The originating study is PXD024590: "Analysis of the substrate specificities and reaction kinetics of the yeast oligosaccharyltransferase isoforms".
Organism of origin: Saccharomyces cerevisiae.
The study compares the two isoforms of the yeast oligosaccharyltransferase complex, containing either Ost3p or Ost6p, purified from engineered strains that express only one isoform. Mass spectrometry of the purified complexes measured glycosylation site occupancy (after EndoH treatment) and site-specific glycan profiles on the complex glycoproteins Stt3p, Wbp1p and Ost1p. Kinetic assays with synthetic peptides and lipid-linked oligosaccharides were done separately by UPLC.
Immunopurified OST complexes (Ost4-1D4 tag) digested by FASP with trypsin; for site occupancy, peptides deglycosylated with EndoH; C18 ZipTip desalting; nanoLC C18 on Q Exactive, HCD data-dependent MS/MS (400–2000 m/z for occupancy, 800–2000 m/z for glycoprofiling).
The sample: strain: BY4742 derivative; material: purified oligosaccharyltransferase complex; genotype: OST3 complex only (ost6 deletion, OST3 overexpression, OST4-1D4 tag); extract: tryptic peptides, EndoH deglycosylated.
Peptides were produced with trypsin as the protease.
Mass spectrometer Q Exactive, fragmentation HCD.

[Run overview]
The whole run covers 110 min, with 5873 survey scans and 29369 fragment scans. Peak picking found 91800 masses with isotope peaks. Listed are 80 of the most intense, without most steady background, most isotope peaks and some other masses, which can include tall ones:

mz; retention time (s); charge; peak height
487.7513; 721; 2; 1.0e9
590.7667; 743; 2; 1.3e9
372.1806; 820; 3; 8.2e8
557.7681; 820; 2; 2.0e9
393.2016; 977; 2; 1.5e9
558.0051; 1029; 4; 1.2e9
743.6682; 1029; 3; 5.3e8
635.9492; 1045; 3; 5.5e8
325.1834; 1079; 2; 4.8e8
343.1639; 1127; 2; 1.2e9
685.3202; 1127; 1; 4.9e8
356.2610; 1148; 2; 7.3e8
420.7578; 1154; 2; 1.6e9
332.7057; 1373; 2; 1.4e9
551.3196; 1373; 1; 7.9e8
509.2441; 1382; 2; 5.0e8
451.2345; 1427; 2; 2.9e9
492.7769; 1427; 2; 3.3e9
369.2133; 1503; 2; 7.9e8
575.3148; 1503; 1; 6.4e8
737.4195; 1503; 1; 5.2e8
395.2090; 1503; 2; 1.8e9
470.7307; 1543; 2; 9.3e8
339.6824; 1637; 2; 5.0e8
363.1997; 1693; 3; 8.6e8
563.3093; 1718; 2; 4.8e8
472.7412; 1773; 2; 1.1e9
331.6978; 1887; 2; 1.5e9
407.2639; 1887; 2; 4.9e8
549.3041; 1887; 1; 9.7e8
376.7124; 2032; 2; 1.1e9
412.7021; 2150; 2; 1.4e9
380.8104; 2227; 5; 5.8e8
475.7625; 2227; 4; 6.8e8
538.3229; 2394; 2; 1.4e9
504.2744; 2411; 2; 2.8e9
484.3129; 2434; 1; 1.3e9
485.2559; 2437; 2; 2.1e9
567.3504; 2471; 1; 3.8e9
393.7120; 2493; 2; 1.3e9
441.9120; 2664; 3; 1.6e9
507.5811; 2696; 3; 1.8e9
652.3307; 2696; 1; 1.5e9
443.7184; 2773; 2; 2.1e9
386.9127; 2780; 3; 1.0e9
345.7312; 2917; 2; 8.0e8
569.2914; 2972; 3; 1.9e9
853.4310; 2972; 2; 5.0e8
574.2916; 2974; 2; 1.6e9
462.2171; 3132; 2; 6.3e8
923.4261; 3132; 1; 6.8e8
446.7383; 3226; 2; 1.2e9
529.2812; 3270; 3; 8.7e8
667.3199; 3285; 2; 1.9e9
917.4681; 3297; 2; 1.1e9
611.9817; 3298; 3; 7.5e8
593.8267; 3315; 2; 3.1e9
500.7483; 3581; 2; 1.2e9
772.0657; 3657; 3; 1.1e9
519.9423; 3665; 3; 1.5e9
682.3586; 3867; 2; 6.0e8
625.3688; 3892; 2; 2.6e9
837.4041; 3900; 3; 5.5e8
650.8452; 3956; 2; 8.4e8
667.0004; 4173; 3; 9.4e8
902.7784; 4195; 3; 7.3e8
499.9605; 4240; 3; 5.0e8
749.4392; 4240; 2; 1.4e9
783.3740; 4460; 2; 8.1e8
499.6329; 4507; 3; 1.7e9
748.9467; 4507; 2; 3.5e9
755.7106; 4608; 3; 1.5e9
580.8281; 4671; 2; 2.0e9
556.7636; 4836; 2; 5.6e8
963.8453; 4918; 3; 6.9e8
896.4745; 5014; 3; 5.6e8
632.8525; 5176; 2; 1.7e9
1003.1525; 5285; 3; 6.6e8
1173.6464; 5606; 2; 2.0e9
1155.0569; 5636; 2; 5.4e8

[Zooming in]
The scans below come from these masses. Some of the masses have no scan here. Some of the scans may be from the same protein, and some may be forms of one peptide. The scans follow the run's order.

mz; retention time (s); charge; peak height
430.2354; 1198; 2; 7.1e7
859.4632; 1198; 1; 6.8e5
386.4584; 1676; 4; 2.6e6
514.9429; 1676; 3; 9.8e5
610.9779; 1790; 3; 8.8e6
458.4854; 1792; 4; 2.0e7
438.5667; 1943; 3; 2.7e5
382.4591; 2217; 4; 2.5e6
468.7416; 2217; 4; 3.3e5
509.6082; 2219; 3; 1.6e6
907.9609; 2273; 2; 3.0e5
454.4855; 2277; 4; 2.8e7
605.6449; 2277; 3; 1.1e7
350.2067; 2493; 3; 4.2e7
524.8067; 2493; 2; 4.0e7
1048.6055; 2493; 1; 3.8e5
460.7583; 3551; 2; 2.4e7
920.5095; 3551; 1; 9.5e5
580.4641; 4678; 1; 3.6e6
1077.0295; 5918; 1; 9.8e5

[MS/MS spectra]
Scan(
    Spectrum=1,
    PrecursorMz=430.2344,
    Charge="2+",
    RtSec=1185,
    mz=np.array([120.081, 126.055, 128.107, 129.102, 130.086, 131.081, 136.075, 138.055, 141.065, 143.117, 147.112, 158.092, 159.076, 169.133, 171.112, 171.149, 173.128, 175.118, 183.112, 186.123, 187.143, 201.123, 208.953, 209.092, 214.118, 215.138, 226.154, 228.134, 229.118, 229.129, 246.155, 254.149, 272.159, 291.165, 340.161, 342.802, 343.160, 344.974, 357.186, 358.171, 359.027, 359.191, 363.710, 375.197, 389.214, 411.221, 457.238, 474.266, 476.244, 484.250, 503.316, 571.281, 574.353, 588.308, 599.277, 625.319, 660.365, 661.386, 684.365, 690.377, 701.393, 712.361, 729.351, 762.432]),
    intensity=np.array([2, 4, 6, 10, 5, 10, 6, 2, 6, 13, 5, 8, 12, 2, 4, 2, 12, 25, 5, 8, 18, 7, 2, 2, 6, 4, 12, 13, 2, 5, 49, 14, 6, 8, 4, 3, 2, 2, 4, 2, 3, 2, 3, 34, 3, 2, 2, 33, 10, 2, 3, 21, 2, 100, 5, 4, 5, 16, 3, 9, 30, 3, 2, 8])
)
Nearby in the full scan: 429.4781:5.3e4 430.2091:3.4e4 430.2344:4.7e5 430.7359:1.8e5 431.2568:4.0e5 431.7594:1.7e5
Peak labels:
* 131.081 = a2
* 141.065 = b2-H2O
* 158.092 = y1-NH3
* 159.076 = b2
* 175.118 = y1
* 186.123 = internal NV-CO
* 187.143 = internal TI-CO
* 201.123 = internal VE-CO
* 214.118 = internal NV
* 215.138 = internal TI
* 228.134 = internal IN
* 229.118 = internal VE
* 229.129 = y2-NH3
* 246.155 = y2
* 254.149 = b3-H2O
* 272.159 = b3
* 343.160 = internal NVE
* 357.186 = y3-H2O
* 358.171 = y3-NH3
* 375.197 = y3
* 457.238 = y4-NH3
* 474.266 = y4
* 571.281 = y5-NH3
* 588.308 = y5
* 684.365 = y6-NH3
* 701.393 = y6
Ranking:
1. GTINVEAR	very strong
Protein: Phosphatidylethanolamine N-methyltransferase (CHO2, P05374)

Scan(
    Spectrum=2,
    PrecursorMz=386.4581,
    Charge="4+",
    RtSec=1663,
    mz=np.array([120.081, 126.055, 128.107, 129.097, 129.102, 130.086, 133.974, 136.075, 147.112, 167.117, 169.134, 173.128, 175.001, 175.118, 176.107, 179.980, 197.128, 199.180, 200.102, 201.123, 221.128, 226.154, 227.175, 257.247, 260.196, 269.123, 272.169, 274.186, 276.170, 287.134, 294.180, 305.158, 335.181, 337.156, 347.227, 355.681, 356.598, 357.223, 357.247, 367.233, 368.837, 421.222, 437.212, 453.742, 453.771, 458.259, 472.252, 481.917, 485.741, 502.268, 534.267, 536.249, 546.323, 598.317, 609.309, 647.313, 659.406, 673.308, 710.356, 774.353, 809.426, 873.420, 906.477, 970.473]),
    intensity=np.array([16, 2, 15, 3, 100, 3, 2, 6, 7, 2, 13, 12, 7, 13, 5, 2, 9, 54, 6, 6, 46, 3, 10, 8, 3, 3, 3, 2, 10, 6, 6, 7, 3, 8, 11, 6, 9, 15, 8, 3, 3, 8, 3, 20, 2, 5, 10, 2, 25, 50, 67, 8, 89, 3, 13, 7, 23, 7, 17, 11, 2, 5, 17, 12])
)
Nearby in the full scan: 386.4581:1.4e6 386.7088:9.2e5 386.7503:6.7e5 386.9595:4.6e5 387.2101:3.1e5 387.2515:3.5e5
Peak labels:
* 120.081 = imm. F
* 173.128 = a2
* 175.118 = y1
* 201.123 = b2
* 274.186 = y2
* 294.180 = internal PPV
* 305.158 = y5-CH4SO²⁺
* 337.156 = y5²⁺
* 357.223 = y3-CH4SO
* 421.222 = y3
* 437.212 = y7²⁺
* 453.742 = y8-CH4SO²⁺
* 472.252 = y4-CH4SO
* 481.917 = y12³⁺
* 485.741 = y8²⁺
* 502.268 = y9-CH4SO²⁺
* 534.267 = y9²⁺
* 536.249 = y4
* 598.317 = y10²⁺
* 609.309 = y5-CH4SO
* 647.313 = internal PPVTHD
* 673.308 = y5
* 710.356 = y6-CH4SO
* 774.353 = y6
* 809.426 = y7-CH4SO
* 873.420 = y7
* 906.477 = y8-CH4SO
* 970.473 = y8
Ranking:
1. VTFKPPVTHDM(ox)VR	very strong
Protein: Phosphatidylethanolamine N-methyltransferase (CHO2, P05374)

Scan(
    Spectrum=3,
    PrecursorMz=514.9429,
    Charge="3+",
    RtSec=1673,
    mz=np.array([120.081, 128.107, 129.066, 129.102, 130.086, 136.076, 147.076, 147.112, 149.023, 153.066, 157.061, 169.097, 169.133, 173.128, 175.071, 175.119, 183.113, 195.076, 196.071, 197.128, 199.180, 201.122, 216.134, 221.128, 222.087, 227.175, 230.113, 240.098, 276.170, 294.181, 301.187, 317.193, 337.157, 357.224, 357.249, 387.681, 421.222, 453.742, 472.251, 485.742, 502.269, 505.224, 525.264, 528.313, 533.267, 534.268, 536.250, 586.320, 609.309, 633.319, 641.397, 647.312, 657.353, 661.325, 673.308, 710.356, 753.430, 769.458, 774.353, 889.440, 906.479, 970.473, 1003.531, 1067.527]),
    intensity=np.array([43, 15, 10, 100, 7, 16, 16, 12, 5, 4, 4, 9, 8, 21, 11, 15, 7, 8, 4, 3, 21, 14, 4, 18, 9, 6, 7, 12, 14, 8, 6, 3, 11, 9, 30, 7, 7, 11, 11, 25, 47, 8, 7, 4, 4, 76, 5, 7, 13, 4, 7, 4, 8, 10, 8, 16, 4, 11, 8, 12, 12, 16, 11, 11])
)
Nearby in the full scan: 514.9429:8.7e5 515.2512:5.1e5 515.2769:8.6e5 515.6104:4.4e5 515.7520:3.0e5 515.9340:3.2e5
Same neutral mass as scan 2, at another charge and at about the same time. Shared peaks include scan 2's y3, y4, y5, y5²⁺, y6, y8, y8²⁺ and y9²⁺.
Peak labels:
* 120.081 = imm. F
* 173.128 = a2
* 175.119 = y1
* 183.113 = b2-H2O
* 201.122 = b2
* 294.181 = internal PPV
* 337.157 = y5²⁺
* 357.224 = y3-CH4SO
* 387.681 = y6²⁺
* 421.222 = y3
* 453.742 = y8-CH4SO²⁺
* 472.251 = y4-CH4SO
* 485.742 = y8²⁺
* 502.269 = y9-CH4SO²⁺
* 525.264 = y9-H2O²⁺
* 534.268 = y9²⁺
* 536.250 = y4
* 609.309 = y5-CH4SO
* 647.312 = internal PPVTHD
* 673.308 = y5
* 710.356 = y6-CH4SO
* 769.458 = b7
* 774.353 = y6
* 906.479 = y8-CH4SO
* 970.473 = y8
* 1003.531 = y9-CH4SO
* 1067.527 = y9
Ranking:
1. VTFKPPVTHDM(ox)VR	very strong
Protein: Phosphatidylethanolamine N-methyltransferase (CHO2, P05374)

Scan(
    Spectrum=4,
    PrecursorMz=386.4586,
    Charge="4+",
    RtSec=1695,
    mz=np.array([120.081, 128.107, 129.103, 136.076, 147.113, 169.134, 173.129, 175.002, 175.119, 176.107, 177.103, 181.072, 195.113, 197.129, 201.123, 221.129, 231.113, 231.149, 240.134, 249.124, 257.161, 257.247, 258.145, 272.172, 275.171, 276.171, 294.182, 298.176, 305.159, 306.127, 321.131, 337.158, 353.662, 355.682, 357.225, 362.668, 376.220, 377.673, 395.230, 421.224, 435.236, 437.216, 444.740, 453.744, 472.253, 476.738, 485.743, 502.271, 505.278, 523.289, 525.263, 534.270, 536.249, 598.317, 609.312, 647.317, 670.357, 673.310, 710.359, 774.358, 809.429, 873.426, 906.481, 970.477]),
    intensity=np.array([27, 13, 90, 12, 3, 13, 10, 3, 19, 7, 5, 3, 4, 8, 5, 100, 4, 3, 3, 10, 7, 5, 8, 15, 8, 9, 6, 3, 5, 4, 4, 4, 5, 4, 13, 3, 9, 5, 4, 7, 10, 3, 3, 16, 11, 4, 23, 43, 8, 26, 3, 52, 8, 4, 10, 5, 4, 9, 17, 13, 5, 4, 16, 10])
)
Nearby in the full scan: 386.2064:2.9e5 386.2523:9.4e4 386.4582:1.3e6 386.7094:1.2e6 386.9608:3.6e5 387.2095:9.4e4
Same neutral mass as scan 3, at another charge and at about the same time. The peaks in common include that scan's y3, y4, y5, y5²⁺, y6, y8, y8²⁺ and y9²⁺.
Peak labels:
* 120.081 = imm. F
* 173.129 = a2
* 175.119 = y1
* 201.123 = b2
* 257.161 = y2-NH3
* 294.182 = internal PPV
* 298.176 = internal PVT
* 305.159 = y5-CH4SO²⁺
* 337.158 = y5²⁺
* 357.225 = y3-CH4SO
* 395.230 = internal PPVT
* 421.224 = y3
* 435.236 = internal PVTH
* 437.216 = y7²⁺
* 453.744 = y8-CH4SO²⁺
* 472.253 = y4-CH4SO
* 476.738 = y8-H2O²⁺
* 485.743 = y8²⁺
* 502.271 = y9-CH4SO²⁺
* 525.263 = y9-H2O²⁺
* 534.270 = y9²⁺
* 536.249 = y4
* 598.317 = y10²⁺
* 609.312 = y5-CH4SO
* 647.317 = internal PPVTHD
* 673.310 = y5
* 710.359 = y6-CH4SO
* 774.358 = y6
* 809.429 = y7-CH4SO
* 873.426 = y7
* 906.481 = y8-CH4SO
* 970.477 = y8
Ranking:
1. VTFKPPVTHDM(ox)VR	very strong
Protein: Phosphatidylethanolamine N-methyltransferase (CHO2, P05374)

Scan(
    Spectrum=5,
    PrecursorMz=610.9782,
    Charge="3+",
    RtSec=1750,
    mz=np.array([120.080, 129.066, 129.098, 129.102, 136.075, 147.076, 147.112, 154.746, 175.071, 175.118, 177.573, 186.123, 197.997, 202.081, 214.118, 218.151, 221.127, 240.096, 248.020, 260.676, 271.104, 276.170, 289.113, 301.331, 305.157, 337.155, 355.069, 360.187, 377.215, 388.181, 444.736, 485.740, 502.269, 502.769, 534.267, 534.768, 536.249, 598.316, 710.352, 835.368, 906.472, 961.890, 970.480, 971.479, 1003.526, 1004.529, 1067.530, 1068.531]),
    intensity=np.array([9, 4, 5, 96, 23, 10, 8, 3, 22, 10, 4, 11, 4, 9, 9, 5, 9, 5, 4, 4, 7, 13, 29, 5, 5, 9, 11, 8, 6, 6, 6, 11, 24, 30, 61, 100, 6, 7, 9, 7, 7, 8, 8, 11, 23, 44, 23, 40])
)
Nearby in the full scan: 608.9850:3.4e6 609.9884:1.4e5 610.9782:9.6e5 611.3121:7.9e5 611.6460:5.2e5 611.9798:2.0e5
Compared with scan 3, the neutral mass is about 288.11 Da heavier. Recurring here: that scan's y1, y4, y5²⁺, y8, y8²⁺, y9 and y9²⁺.
Peak labels:
* 120.080 = imm. F
* 147.076 = a2
* 175.071 = b2
* 175.118 = y1
* 271.104 = b3-H2O
* 289.113 = b3
* 305.157 = y5-CH4SO²⁺
* 337.155 = y5²⁺
* 360.187 = a4
* 377.215 = internal TFK
* 388.181 = b4
* 485.740 = y8²⁺
* 502.269 = y9-CH4SO²⁺
* 502.769 = y9-CH4SO²⁺ M+1
* 534.267 = y9²⁺
* 536.249 = y4
* 598.316 = y10²⁺
* 710.352 = y6-CH4SO
* 906.472 = y8-CH4SO
* 970.480 = y8
* 1003.526 = y9-CH4SO
* 1067.530 = y9
Ranking:
1. SSNVTFKPPVTHDM(ox)VR	very strong
Protein: Phosphatidylethanolamine N-methyltransferase (CHO2, P05374)

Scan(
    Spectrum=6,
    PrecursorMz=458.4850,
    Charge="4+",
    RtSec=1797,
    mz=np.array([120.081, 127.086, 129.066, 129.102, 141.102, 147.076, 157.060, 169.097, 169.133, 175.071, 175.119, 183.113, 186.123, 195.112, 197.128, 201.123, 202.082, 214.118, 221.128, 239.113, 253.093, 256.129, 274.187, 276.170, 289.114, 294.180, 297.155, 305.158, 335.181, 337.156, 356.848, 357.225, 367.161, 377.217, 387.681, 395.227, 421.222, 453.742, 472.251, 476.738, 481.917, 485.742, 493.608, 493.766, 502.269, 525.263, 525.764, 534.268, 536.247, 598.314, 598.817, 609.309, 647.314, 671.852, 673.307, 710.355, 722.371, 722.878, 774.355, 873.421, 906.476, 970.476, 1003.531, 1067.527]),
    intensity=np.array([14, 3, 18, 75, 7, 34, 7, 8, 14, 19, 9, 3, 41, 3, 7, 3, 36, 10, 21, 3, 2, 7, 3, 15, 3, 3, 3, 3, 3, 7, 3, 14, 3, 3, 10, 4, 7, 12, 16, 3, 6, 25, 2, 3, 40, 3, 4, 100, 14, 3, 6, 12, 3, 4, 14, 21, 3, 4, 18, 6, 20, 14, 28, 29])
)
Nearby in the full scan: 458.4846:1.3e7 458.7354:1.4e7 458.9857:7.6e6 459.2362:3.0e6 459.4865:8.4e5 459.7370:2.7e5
The same neutral mass as scan 5, at another charge. The peaks in common include that scan's y1, y4, y5²⁺, y8, y8²⁺, y9, y9²⁺ and y10²⁺.
Peak labels:
* 120.081 = imm. F
* 147.076 = a2
* 157.060 = b2-H2O
* 169.133 = internal PV-CO
* 175.071 = b2
* 175.119 = y1
* 183.113 = internal VT-H2O
* 186.123 = internal NV-CO
* 195.112 = internal PP
* 197.128 = internal PV
* 201.123 = internal VT
* 202.082 = internal SN
* 214.118 = internal NV
* 239.113 = internal TH
* 253.093 = internal HD
* 274.187 = y2
* 276.170 = internal FK
* 289.114 = b3
* 294.180 = internal PPV
* 305.158 = y5-CH4SO²⁺
* 337.156 = y5²⁺
* 357.225 = y3-CH4SO
* 377.217 = internal TFK
* 387.681 = y6²⁺
* 395.227 = internal PPVT
* 421.222 = y3
* 453.742 = y8-CH4SO²⁺
* 472.251 = y4-CH4SO
* 476.738 = y8-H2O²⁺
* 481.917 = y12³⁺
* 485.742 = y8²⁺
* 502.269 = y9-CH4SO²⁺
* 525.263 = y9-H2O²⁺
* 534.268 = y9²⁺
* 536.247 = y4
* 598.314 = y10²⁺
* 609.309 = y5-CH4SO
* 647.314 = internal PPVTHD
* 671.852 = y11²⁺
* 673.307 = y5
* 710.355 = y6-CH4SO
* 722.371 = y12²⁺
* 722.878 = y12²⁺ M+1
* 774.355 = y6
* 873.421 = y7
* 906.476 = y8-CH4SO
* 970.476 = y8
* 1003.531 = y9-CH4SO
* 1067.527 = y9
Ranking:
1. SSNVTFKPPVTHDM(ox)VR	very strong
Protein: Phosphatidylethanolamine N-methyltransferase (CHO2, P05374)

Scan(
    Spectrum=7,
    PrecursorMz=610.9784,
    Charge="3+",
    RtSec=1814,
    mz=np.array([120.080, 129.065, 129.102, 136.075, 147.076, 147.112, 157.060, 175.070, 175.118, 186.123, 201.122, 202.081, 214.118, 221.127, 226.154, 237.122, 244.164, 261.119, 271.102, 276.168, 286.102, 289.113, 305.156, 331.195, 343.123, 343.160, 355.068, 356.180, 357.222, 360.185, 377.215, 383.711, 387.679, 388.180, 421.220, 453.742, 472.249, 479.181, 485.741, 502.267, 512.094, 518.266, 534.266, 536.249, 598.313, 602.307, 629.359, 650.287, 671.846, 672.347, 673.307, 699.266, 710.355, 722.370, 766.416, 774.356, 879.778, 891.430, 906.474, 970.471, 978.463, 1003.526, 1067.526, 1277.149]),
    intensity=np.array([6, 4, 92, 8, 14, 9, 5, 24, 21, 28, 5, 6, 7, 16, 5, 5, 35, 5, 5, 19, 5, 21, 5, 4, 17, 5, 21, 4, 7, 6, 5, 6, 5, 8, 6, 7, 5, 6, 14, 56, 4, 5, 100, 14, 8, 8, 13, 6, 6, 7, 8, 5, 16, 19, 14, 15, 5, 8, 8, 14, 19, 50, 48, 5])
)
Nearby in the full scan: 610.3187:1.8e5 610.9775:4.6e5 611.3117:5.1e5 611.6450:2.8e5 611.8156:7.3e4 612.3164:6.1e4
Same precursor as scan 5. Recurring here: scan 5's b4, y1, y4, y8, y8²⁺, y9, y9²⁺ and y10²⁺.
Peak labels:
* 120.080 = imm. F
* 147.076 = a2
* 157.060 = b2-H2O
* 175.070 = b2
* 175.118 = y1
* 261.119 = a3
* 271.102 = b3-H2O
* 289.113 = b3
* 357.222 = y3-CH4SO
* 360.185 = a4
* 377.215 = internal TFK
* 387.679 = y6²⁺
* 388.180 = b4
* 421.220 = y3
* 453.742 = y8-CH4SO²⁺
* 472.249 = y4-CH4SO
* 485.741 = y8²⁺
* 502.267 = y9-CH4SO²⁺
* 534.266 = y9²⁺
* 536.249 = y4
* 598.313 = y10²⁺
* 671.846 = y11²⁺
* 672.347 = y11²⁺ M+1
* 673.307 = y5
* 710.355 = y6-CH4SO
* 722.370 = y12²⁺
* 774.356 = y6
* 906.474 = y8-CH4SO
* 970.471 = y8
* 1003.526 = y9-CH4SO
* 1067.526 = y9
Ranking:
1. SSNVTFKPPVTHDM(ox)VR	very strong
Protein: Phosphatidylethanolamine N-methyltransferase (CHO2, P05374)

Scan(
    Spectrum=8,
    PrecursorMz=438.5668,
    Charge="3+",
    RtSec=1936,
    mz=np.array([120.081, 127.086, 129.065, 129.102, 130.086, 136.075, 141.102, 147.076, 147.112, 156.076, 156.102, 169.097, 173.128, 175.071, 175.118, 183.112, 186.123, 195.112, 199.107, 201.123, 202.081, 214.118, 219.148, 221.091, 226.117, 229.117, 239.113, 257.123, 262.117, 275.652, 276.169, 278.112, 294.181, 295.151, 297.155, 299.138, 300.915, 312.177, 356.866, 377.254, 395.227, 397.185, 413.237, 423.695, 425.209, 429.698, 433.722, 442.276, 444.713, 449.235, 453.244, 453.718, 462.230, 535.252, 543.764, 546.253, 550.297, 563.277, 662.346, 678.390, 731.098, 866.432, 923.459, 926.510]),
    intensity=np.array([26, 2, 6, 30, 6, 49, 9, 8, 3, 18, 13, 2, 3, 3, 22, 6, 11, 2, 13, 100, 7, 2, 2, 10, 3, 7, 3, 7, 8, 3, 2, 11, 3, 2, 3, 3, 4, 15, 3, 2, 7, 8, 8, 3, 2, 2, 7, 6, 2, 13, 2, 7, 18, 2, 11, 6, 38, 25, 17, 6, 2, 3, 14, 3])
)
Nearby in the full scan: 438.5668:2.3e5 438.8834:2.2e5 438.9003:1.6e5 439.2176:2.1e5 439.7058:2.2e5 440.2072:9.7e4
Compared with scan 6, the neutral mass is about 517.23 Da lighter. The peaks in common include scan 6's b2. Shifted by that mass, divided by the ion's charge: that scan's y5 to 156.076 (y1 here), y6 to 257.123 (y2 here), y6²⁺ to 129.065 (y2²⁺ here), y8 to 453.244 (y4 here), y9 to 550.297 (y5 here).
Peak labels:
* 120.081 = imm. F
* 129.065 = y2²⁺
* 147.076 = a2
* 156.076 = y1
* 175.071 = b2
* 239.113 = y2-H2O
* 257.123 = y2
* 275.652 = y5²⁺
* 294.181 = internal PPV
* 395.227 = internal PPVT
* 413.237 = y7²⁺
* 453.244 = y4
* 462.230 = internal NVTF
* 550.297 = y5
* 678.390 = y6
* 926.510 = y8
Ranking:
1. SSNVTFKPPVTH	very strong
Protein: Phosphatidylethanolamine N-methyltransferase (CHO2, P05374)

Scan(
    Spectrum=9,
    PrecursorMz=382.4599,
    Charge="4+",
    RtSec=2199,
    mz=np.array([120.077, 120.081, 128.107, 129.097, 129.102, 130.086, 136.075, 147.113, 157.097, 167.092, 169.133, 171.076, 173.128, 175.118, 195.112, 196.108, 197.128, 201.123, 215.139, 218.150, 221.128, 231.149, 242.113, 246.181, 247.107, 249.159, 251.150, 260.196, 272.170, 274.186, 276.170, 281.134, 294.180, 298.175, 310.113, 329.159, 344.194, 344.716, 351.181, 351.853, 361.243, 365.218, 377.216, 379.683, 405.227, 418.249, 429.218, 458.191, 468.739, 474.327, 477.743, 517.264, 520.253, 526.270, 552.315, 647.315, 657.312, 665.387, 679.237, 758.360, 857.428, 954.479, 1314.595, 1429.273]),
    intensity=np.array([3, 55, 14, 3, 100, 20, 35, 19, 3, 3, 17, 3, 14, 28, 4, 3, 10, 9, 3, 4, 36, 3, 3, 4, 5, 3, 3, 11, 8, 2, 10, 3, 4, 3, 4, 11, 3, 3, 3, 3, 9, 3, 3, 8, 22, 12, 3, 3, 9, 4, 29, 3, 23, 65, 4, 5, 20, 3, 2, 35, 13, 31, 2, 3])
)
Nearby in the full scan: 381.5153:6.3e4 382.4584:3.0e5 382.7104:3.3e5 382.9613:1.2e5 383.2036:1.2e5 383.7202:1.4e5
Relative to scan 2, this peptide measures about 15.99 Da lighter. Shared peaks include scan 2's b2, y1 and y2. Shifted by that mass, divided by the ion's charge: that scan's y3 to 405.227, y4 to 520.253, y5 to 657.312, y5²⁺ to 329.159, y6 to 758.360.
Peak labels:
* 120.081 = imm. F
* 169.133 = internal PV-CO
* 173.128 = a2
* 175.118 = y1
* 195.112 = internal PP
* 197.128 = internal PV
* 201.123 = b2
* 274.186 = y2
* 276.170 = internal FK
* 294.180 = internal PPV
* 298.175 = internal PVT
* 329.159 = y5²⁺
* 351.181 = y9³⁺
* 377.216 = internal TFK
* 379.683 = y6²⁺
* 405.227 = y3
* 429.218 = y7²⁺
* 468.739 = y8-H2O²⁺
* 477.743 = y8²⁺
* 517.264 = y9-H2O²⁺
* 520.253 = y4
* 526.270 = y9²⁺
* 647.315 = internal PPVTHD
* 657.312 = y5
* 758.360 = y6
* 857.428 = y7
* 954.479 = y8
Ranking:
1. VTFKPPVTHDMVR	very strong
Protein: Phosphatidylethanolamine N-methyltransferase (CHO2, P05374)

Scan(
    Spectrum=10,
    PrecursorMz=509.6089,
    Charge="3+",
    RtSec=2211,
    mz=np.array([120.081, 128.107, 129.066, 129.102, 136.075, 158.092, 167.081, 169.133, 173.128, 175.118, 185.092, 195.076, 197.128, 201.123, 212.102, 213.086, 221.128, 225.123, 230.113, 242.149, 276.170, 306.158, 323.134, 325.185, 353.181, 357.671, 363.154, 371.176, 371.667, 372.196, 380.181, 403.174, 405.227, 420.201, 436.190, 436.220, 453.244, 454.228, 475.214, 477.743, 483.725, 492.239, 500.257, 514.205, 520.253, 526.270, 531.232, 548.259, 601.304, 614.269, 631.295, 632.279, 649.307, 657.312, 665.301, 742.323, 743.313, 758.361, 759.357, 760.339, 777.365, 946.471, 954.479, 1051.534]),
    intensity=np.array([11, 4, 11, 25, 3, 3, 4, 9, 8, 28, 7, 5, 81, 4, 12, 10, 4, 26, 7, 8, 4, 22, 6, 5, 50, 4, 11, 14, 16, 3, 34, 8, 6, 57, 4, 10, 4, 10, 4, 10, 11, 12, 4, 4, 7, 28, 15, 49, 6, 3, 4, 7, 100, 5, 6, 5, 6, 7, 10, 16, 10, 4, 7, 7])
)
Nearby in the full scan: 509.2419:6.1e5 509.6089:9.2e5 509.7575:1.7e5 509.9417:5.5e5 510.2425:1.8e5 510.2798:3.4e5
Same neutral mass as scan 9, in a different charge state and at about the same time. Shared peaks include scan 9's y1, y3, y4, y5, y6, y8, y8²⁺ and y9²⁺.
Peak labels:
* 120.081 = imm. F
* 158.092 = y1-NH3
* 173.128 = a2
* 175.118 = y1
* 201.123 = b2
* 405.227 = y3
* 477.743 = y8²⁺
* 520.253 = y4
* 526.270 = y9²⁺
* 657.312 = y5
* 758.361 = y6
* 954.479 = y8
* 1051.534 = y9
Ranking:
1. VTFKPPVTHDMVR	very strong
Protein: Phosphatidylethanolamine N-methyltransferase (CHO2, P05374)

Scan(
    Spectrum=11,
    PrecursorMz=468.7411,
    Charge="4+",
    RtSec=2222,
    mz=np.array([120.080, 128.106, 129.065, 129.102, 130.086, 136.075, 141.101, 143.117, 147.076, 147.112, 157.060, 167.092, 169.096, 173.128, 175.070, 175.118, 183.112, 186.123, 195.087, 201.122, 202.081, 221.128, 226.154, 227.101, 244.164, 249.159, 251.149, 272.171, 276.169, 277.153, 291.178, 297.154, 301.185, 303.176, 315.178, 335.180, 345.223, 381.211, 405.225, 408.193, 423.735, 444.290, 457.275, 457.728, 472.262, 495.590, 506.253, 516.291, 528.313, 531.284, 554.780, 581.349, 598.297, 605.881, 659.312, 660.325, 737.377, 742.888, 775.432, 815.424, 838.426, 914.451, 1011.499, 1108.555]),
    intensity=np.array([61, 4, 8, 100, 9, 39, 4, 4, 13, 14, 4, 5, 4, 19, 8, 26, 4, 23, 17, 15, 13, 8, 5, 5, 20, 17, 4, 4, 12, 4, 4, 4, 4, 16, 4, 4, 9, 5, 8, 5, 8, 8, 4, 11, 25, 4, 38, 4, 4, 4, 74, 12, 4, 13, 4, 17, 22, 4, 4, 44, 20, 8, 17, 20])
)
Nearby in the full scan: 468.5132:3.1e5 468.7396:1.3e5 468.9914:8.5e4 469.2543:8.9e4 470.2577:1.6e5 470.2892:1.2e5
Compared with scan 7, the neutral mass is about 41.02 Da heavier. Shared peaks include scan 7's b2 and y1. Shifted by that mass, divided by the ion's charge: scan 7's y6²⁺ to 408.193, y8 to 1011.499, y8²⁺ to 506.253, y9 to 1108.555, y9²⁺ to 554.780.
Peak labels:
* 120.080 = imm. F
* 147.076 = a2
* 157.060 = b2-H2O
* 175.070 = b2
* 175.118 = y1
* 405.225 = y3
* 408.193 = y6²⁺
* 457.728 = y7²⁺
* 495.590 = y12³⁺
* 506.253 = y8²⁺
* 554.780 = y9²⁺
* 742.888 = y12²⁺
* 914.451 = y7
* 1011.499 = y8
* 1108.555 = y9
Ranking:
1. SSNVTFKPPVTH(cam)DMVR	weak
2. SSNVTFKPPVTHD(cam)MVR	very weak
Protein: Phosphatidylethanolamine N-methyltransferase (CHO2, P05374), if the peptide is right

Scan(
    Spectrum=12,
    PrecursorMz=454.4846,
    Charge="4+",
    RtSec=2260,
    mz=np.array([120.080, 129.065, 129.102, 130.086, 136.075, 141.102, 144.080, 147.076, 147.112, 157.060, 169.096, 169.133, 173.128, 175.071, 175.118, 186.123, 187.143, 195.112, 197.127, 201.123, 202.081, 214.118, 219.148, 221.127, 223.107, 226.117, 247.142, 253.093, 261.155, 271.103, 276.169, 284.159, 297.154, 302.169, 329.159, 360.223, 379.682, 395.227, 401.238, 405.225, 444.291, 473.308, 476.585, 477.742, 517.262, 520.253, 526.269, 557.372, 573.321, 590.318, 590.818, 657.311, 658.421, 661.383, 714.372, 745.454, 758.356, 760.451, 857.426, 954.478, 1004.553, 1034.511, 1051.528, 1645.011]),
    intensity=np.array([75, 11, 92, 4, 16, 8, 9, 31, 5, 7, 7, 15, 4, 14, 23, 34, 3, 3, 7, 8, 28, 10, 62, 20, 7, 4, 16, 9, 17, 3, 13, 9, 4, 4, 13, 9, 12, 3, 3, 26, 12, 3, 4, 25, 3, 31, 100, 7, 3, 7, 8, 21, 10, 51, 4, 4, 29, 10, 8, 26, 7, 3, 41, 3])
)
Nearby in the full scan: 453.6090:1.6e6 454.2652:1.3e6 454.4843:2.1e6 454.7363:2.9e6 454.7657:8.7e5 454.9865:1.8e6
Compared with scan 6, the neutral mass is about 16.00 Da lighter. Recurring here: that scan's b2 and y1. Moved by the same mass, divided by the ion's charge: that scan's y3 to 405.225, y4 to 520.253, y5 to 657.311, y5²⁺ to 329.159, y6 to 758.356.
Peak labels:
* 120.080 = imm. F
* 147.076 = a2
* 157.060 = b2-H2O
* 169.133 = internal PV-CO
* 173.128 = internal VT-CO
* 175.071 = b2
* 175.118 = y1
* 186.123 = internal NV-CO
* 195.112 = internal PP
* 197.127 = internal PV
* 201.123 = internal VT
* 202.081 = internal SN
* 214.118 = internal NV
* 253.093 = internal HD
* 271.103 = b3-H2O
* 276.169 = internal FK
* 329.159 = y5²⁺
* 379.682 = y6²⁺
* 395.227 = internal PPVT
* 405.225 = y3
* 476.585 = y12³⁺
* 477.742 = y8²⁺
* 517.262 = y9-H2O²⁺
* 520.253 = y4
* 526.269 = y9²⁺
* 590.318 = y10²⁺
* 590.818 = y10²⁺ M+1
* 657.311 = y5
* 714.372 = y12²⁺
* 758.356 = y6
* 857.426 = y7
* 954.478 = y8
* 1034.511 = y9-NH3
* 1051.528 = y9
Ranking:
1. SSNVTFKPPVTHDMVR	very strong
Protein: Phosphatidylethanolamine N-methyltransferase (CHO2, P05374)
Looks chimeric with: FVTSIVNK (2+, m/z 454.26): y1 147.112, b2 247.142, y2 261.155, y3 360.223, y4 473.308, y6 661.383, y7 760.451

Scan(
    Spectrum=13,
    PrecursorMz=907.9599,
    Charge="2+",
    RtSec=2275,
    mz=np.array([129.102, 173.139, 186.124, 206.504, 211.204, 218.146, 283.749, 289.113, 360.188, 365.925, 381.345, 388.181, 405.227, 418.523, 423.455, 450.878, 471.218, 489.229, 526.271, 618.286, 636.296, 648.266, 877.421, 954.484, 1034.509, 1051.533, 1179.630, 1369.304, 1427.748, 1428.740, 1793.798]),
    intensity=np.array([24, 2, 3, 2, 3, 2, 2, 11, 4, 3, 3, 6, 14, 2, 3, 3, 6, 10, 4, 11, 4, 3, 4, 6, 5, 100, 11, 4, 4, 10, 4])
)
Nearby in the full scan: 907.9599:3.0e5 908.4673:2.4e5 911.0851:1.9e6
Same neutral mass as scan 12, in a different charge state and at about the same time. Shared peaks include scan 12's y3, y8, y9 and y9²⁺.
Peak labels:
* 289.113 = b3
* 360.188 = a4
* 388.181 = b4
* 405.227 = y3
* 471.218 = b5-H2O
* 489.229 = b5
* 526.271 = y9²⁺
* 618.286 = b6-H2O
* 636.296 = b6
* 954.484 = y8
* 1034.509 = y9-NH3
* 1051.533 = y9
* 1179.630 = y10
* 1427.748 = y12
Ranking:
1. SSNVTFKPPVTHDMVR	strong
Protein: Phosphatidylethanolamine N-methyltransferase (CHO2, P05374)

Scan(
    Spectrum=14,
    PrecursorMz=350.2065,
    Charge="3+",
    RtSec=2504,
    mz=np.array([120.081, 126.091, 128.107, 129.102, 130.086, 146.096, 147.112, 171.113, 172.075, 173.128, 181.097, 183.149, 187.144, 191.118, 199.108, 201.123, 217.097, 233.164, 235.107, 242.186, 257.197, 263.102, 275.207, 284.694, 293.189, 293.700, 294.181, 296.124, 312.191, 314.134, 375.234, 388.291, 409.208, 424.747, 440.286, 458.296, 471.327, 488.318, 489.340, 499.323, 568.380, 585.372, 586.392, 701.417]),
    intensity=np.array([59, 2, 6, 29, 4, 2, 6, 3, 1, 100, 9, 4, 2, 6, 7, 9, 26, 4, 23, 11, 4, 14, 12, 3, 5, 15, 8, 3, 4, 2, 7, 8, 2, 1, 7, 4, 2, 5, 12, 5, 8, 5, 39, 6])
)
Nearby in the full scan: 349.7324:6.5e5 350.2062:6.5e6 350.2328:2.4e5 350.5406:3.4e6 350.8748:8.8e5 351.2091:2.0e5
Peak labels:
* 120.081 = imm. F
* 129.102 = y1-H2O
* 130.086 = y1-NH3
* 147.112 = y1
* 171.113 = internal PT-CO
* 173.128 = a2
* 181.097 = internal PT-H2O
* 199.108 = internal PT
* 201.123 = b2
* 235.107 = internal FD-CO
* 242.186 = internal LK
* 257.197 = y2-H2O
* 263.102 = internal FD
* 275.207 = y2
* 284.694 = y5-H2O²⁺
* 293.700 = y5²⁺
* 294.181 = internal PTL-H2O
* 296.124 = internal DPT-H2O
* 312.191 = internal PTL
* 314.134 = internal DPT
* 388.291 = y3
* 424.747 = y7²⁺
* 440.286 = internal PTLK
* 471.327 = y4-H2O
* 489.340 = y4
* 568.380 = y5-H2O
* 586.392 = y5
* 701.417 = y6
Ranking:
1. SLFDPTLKK	very strong
Protein: Phosphatidylethanolamine N-methyltransferase (CHO2, P05374)

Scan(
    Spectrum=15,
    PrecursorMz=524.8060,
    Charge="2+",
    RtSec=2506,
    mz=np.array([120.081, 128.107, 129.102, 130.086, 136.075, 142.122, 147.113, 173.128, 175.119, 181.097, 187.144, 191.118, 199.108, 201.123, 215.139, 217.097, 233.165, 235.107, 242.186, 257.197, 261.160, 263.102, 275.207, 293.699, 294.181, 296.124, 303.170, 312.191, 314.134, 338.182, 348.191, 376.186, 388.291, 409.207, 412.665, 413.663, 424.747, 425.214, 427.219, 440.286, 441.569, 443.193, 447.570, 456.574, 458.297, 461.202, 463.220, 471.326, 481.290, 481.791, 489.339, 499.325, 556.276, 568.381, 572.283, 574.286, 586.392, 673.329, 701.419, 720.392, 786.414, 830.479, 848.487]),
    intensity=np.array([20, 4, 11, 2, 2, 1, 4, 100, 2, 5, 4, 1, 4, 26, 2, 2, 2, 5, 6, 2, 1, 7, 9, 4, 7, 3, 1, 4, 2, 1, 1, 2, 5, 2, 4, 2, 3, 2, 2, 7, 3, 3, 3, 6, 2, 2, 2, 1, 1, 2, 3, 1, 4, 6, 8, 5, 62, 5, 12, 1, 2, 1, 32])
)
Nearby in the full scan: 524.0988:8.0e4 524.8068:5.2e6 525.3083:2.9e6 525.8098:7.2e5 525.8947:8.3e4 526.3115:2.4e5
Same neutral mass as scan 14, in a different charge state and at about the same time. Recurring here: scan 14's y1, y2, y3, y4, y5, y5²⁺, y6 and y7²⁺.
Peak labels:
* 120.081 = imm. F
* 129.102 = y1-H2O
* 130.086 = y1-NH3
* 147.113 = y1
* 173.128 = a2
* 181.097 = internal PT-H2O
* 187.144 = internal TL-CO
* 199.108 = internal PT
* 201.123 = b2
* 215.139 = internal TL
* 233.165 = internal LF-CO
* 235.107 = internal FD-CO
* 242.186 = internal LK
* 257.197 = y2-H2O
* 261.160 = internal LF
* 263.102 = internal FD
* 275.207 = y2
* 293.699 = y5²⁺
* 294.181 = internal PTL-H2O
* 296.124 = internal DPT-H2O
* 312.191 = internal PTL
* 314.134 = internal DPT
* 348.191 = b3
* 376.186 = internal LFD
* 388.291 = y3
* 424.747 = y7²⁺
* 427.219 = internal DPTL
* 440.286 = internal PTLK
* 461.202 = internal FDPT
* 463.220 = b4
* 471.326 = y4-H2O
* 481.290 = y8²⁺
* 489.339 = y4
* 568.381 = y5-H2O
* 586.392 = y5
* 701.419 = y6
* 830.479 = y7-H2O
* 848.487 = y7
Ranking:
1. SLFDPTLKK	very strong
Protein: Phosphatidylethanolamine N-methyltransferase (CHO2, P05374)

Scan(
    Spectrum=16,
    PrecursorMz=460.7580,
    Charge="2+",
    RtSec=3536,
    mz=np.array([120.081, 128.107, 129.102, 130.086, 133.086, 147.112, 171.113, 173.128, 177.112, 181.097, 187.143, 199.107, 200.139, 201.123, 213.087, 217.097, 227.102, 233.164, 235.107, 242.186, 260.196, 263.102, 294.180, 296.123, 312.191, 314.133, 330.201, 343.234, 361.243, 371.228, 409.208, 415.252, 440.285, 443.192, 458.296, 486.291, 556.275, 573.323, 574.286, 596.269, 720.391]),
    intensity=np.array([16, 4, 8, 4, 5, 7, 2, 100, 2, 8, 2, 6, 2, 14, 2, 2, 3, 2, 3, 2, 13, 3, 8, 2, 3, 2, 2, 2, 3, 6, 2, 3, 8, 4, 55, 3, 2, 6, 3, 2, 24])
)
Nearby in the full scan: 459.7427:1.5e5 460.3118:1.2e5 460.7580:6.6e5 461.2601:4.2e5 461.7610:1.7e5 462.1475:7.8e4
Relative to scan 15, the neutral mass is about 128.10 Da lighter. The peaks in common include that scan's b2 and y1. Shifted by that mass: that scan's y3 to 260.196 (y2 here), y4 to 361.243 (y3 here), y5 to 458.296 (y4 here), y6 to 573.323 (y5 here), y7 to 720.391 (y6 here).
Peak labels:
* 120.081 = imm. F
* 129.102 = y1-H2O
* 130.086 = y1-NH3
* 147.112 = y1
* 171.113 = internal PT-CO
* 173.128 = a2
* 181.097 = internal PT-H2O
* 199.107 = internal PT
* 201.123 = b2
* 213.087 = internal DP
* 235.107 = internal FD-CO
* 242.186 = y2-H2O
* 260.196 = y2
* 263.102 = internal FD
* 294.180 = internal PTL-H2O
* 296.123 = internal DPT-H2O
* 312.191 = internal PTL
* 314.133 = internal DPT
* 343.234 = y3-H2O
* 361.243 = y3
* 440.285 = y4-H2O
* 458.296 = y4
* 573.323 = y5
* 720.391 = y6
Ranking:
1. SLFDPTLK	very strong
Protein: Phosphatidylethanolamine N-methyltransferase (CHO2, P05374)

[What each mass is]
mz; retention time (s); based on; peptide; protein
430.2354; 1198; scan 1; GTINVEAR; CHO2
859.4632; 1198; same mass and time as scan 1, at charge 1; GTINVEAR; CHO2
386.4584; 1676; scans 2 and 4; VTFKPPVTHDM(ox)VR; CHO2
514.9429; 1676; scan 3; VTFKPPVTHDM(ox)VR; CHO2
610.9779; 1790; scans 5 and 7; SSNVTFKPPVTHDM(ox)VR; CHO2
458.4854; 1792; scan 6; SSNVTFKPPVTHDM(ox)VR; CHO2
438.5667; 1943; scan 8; SSNVTFKPPVTH; CHO2
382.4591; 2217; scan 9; VTFKPPVTHDMVR; CHO2
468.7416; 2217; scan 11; SSNVTFKPPVTH(cam)DMVR (uncertain); CHO2, if the peptide is right
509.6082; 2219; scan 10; VTFKPPVTHDMVR; CHO2
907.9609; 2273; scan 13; SSNVTFKPPVTHDMVR; CHO2
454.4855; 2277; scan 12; SSNVTFKPPVTHDMVR; CHO2
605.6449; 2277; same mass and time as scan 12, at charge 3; SSNVTFKPPVTHDMVR; CHO2
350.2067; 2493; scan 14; SLFDPTLKK; CHO2
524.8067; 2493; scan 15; SLFDPTLKK; CHO2
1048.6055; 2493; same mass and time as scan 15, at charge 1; SLFDPTLKK; CHO2
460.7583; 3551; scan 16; SLFDPTLK; CHO2
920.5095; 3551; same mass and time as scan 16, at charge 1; SLFDPTLK; CHO2
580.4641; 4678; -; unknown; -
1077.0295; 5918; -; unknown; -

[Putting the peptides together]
- Scans 1, 2, 3, 4, 5, 6, 7, 8, 9, 10, 12, 13, 14, 15 and 16: 6 peptides of Phosphatidylethanolamine N-methyltransferase (CHO2, P05374). These scans cover residues 20-27 and 30-54 of its 869 residues. Scan 11 may belong here too.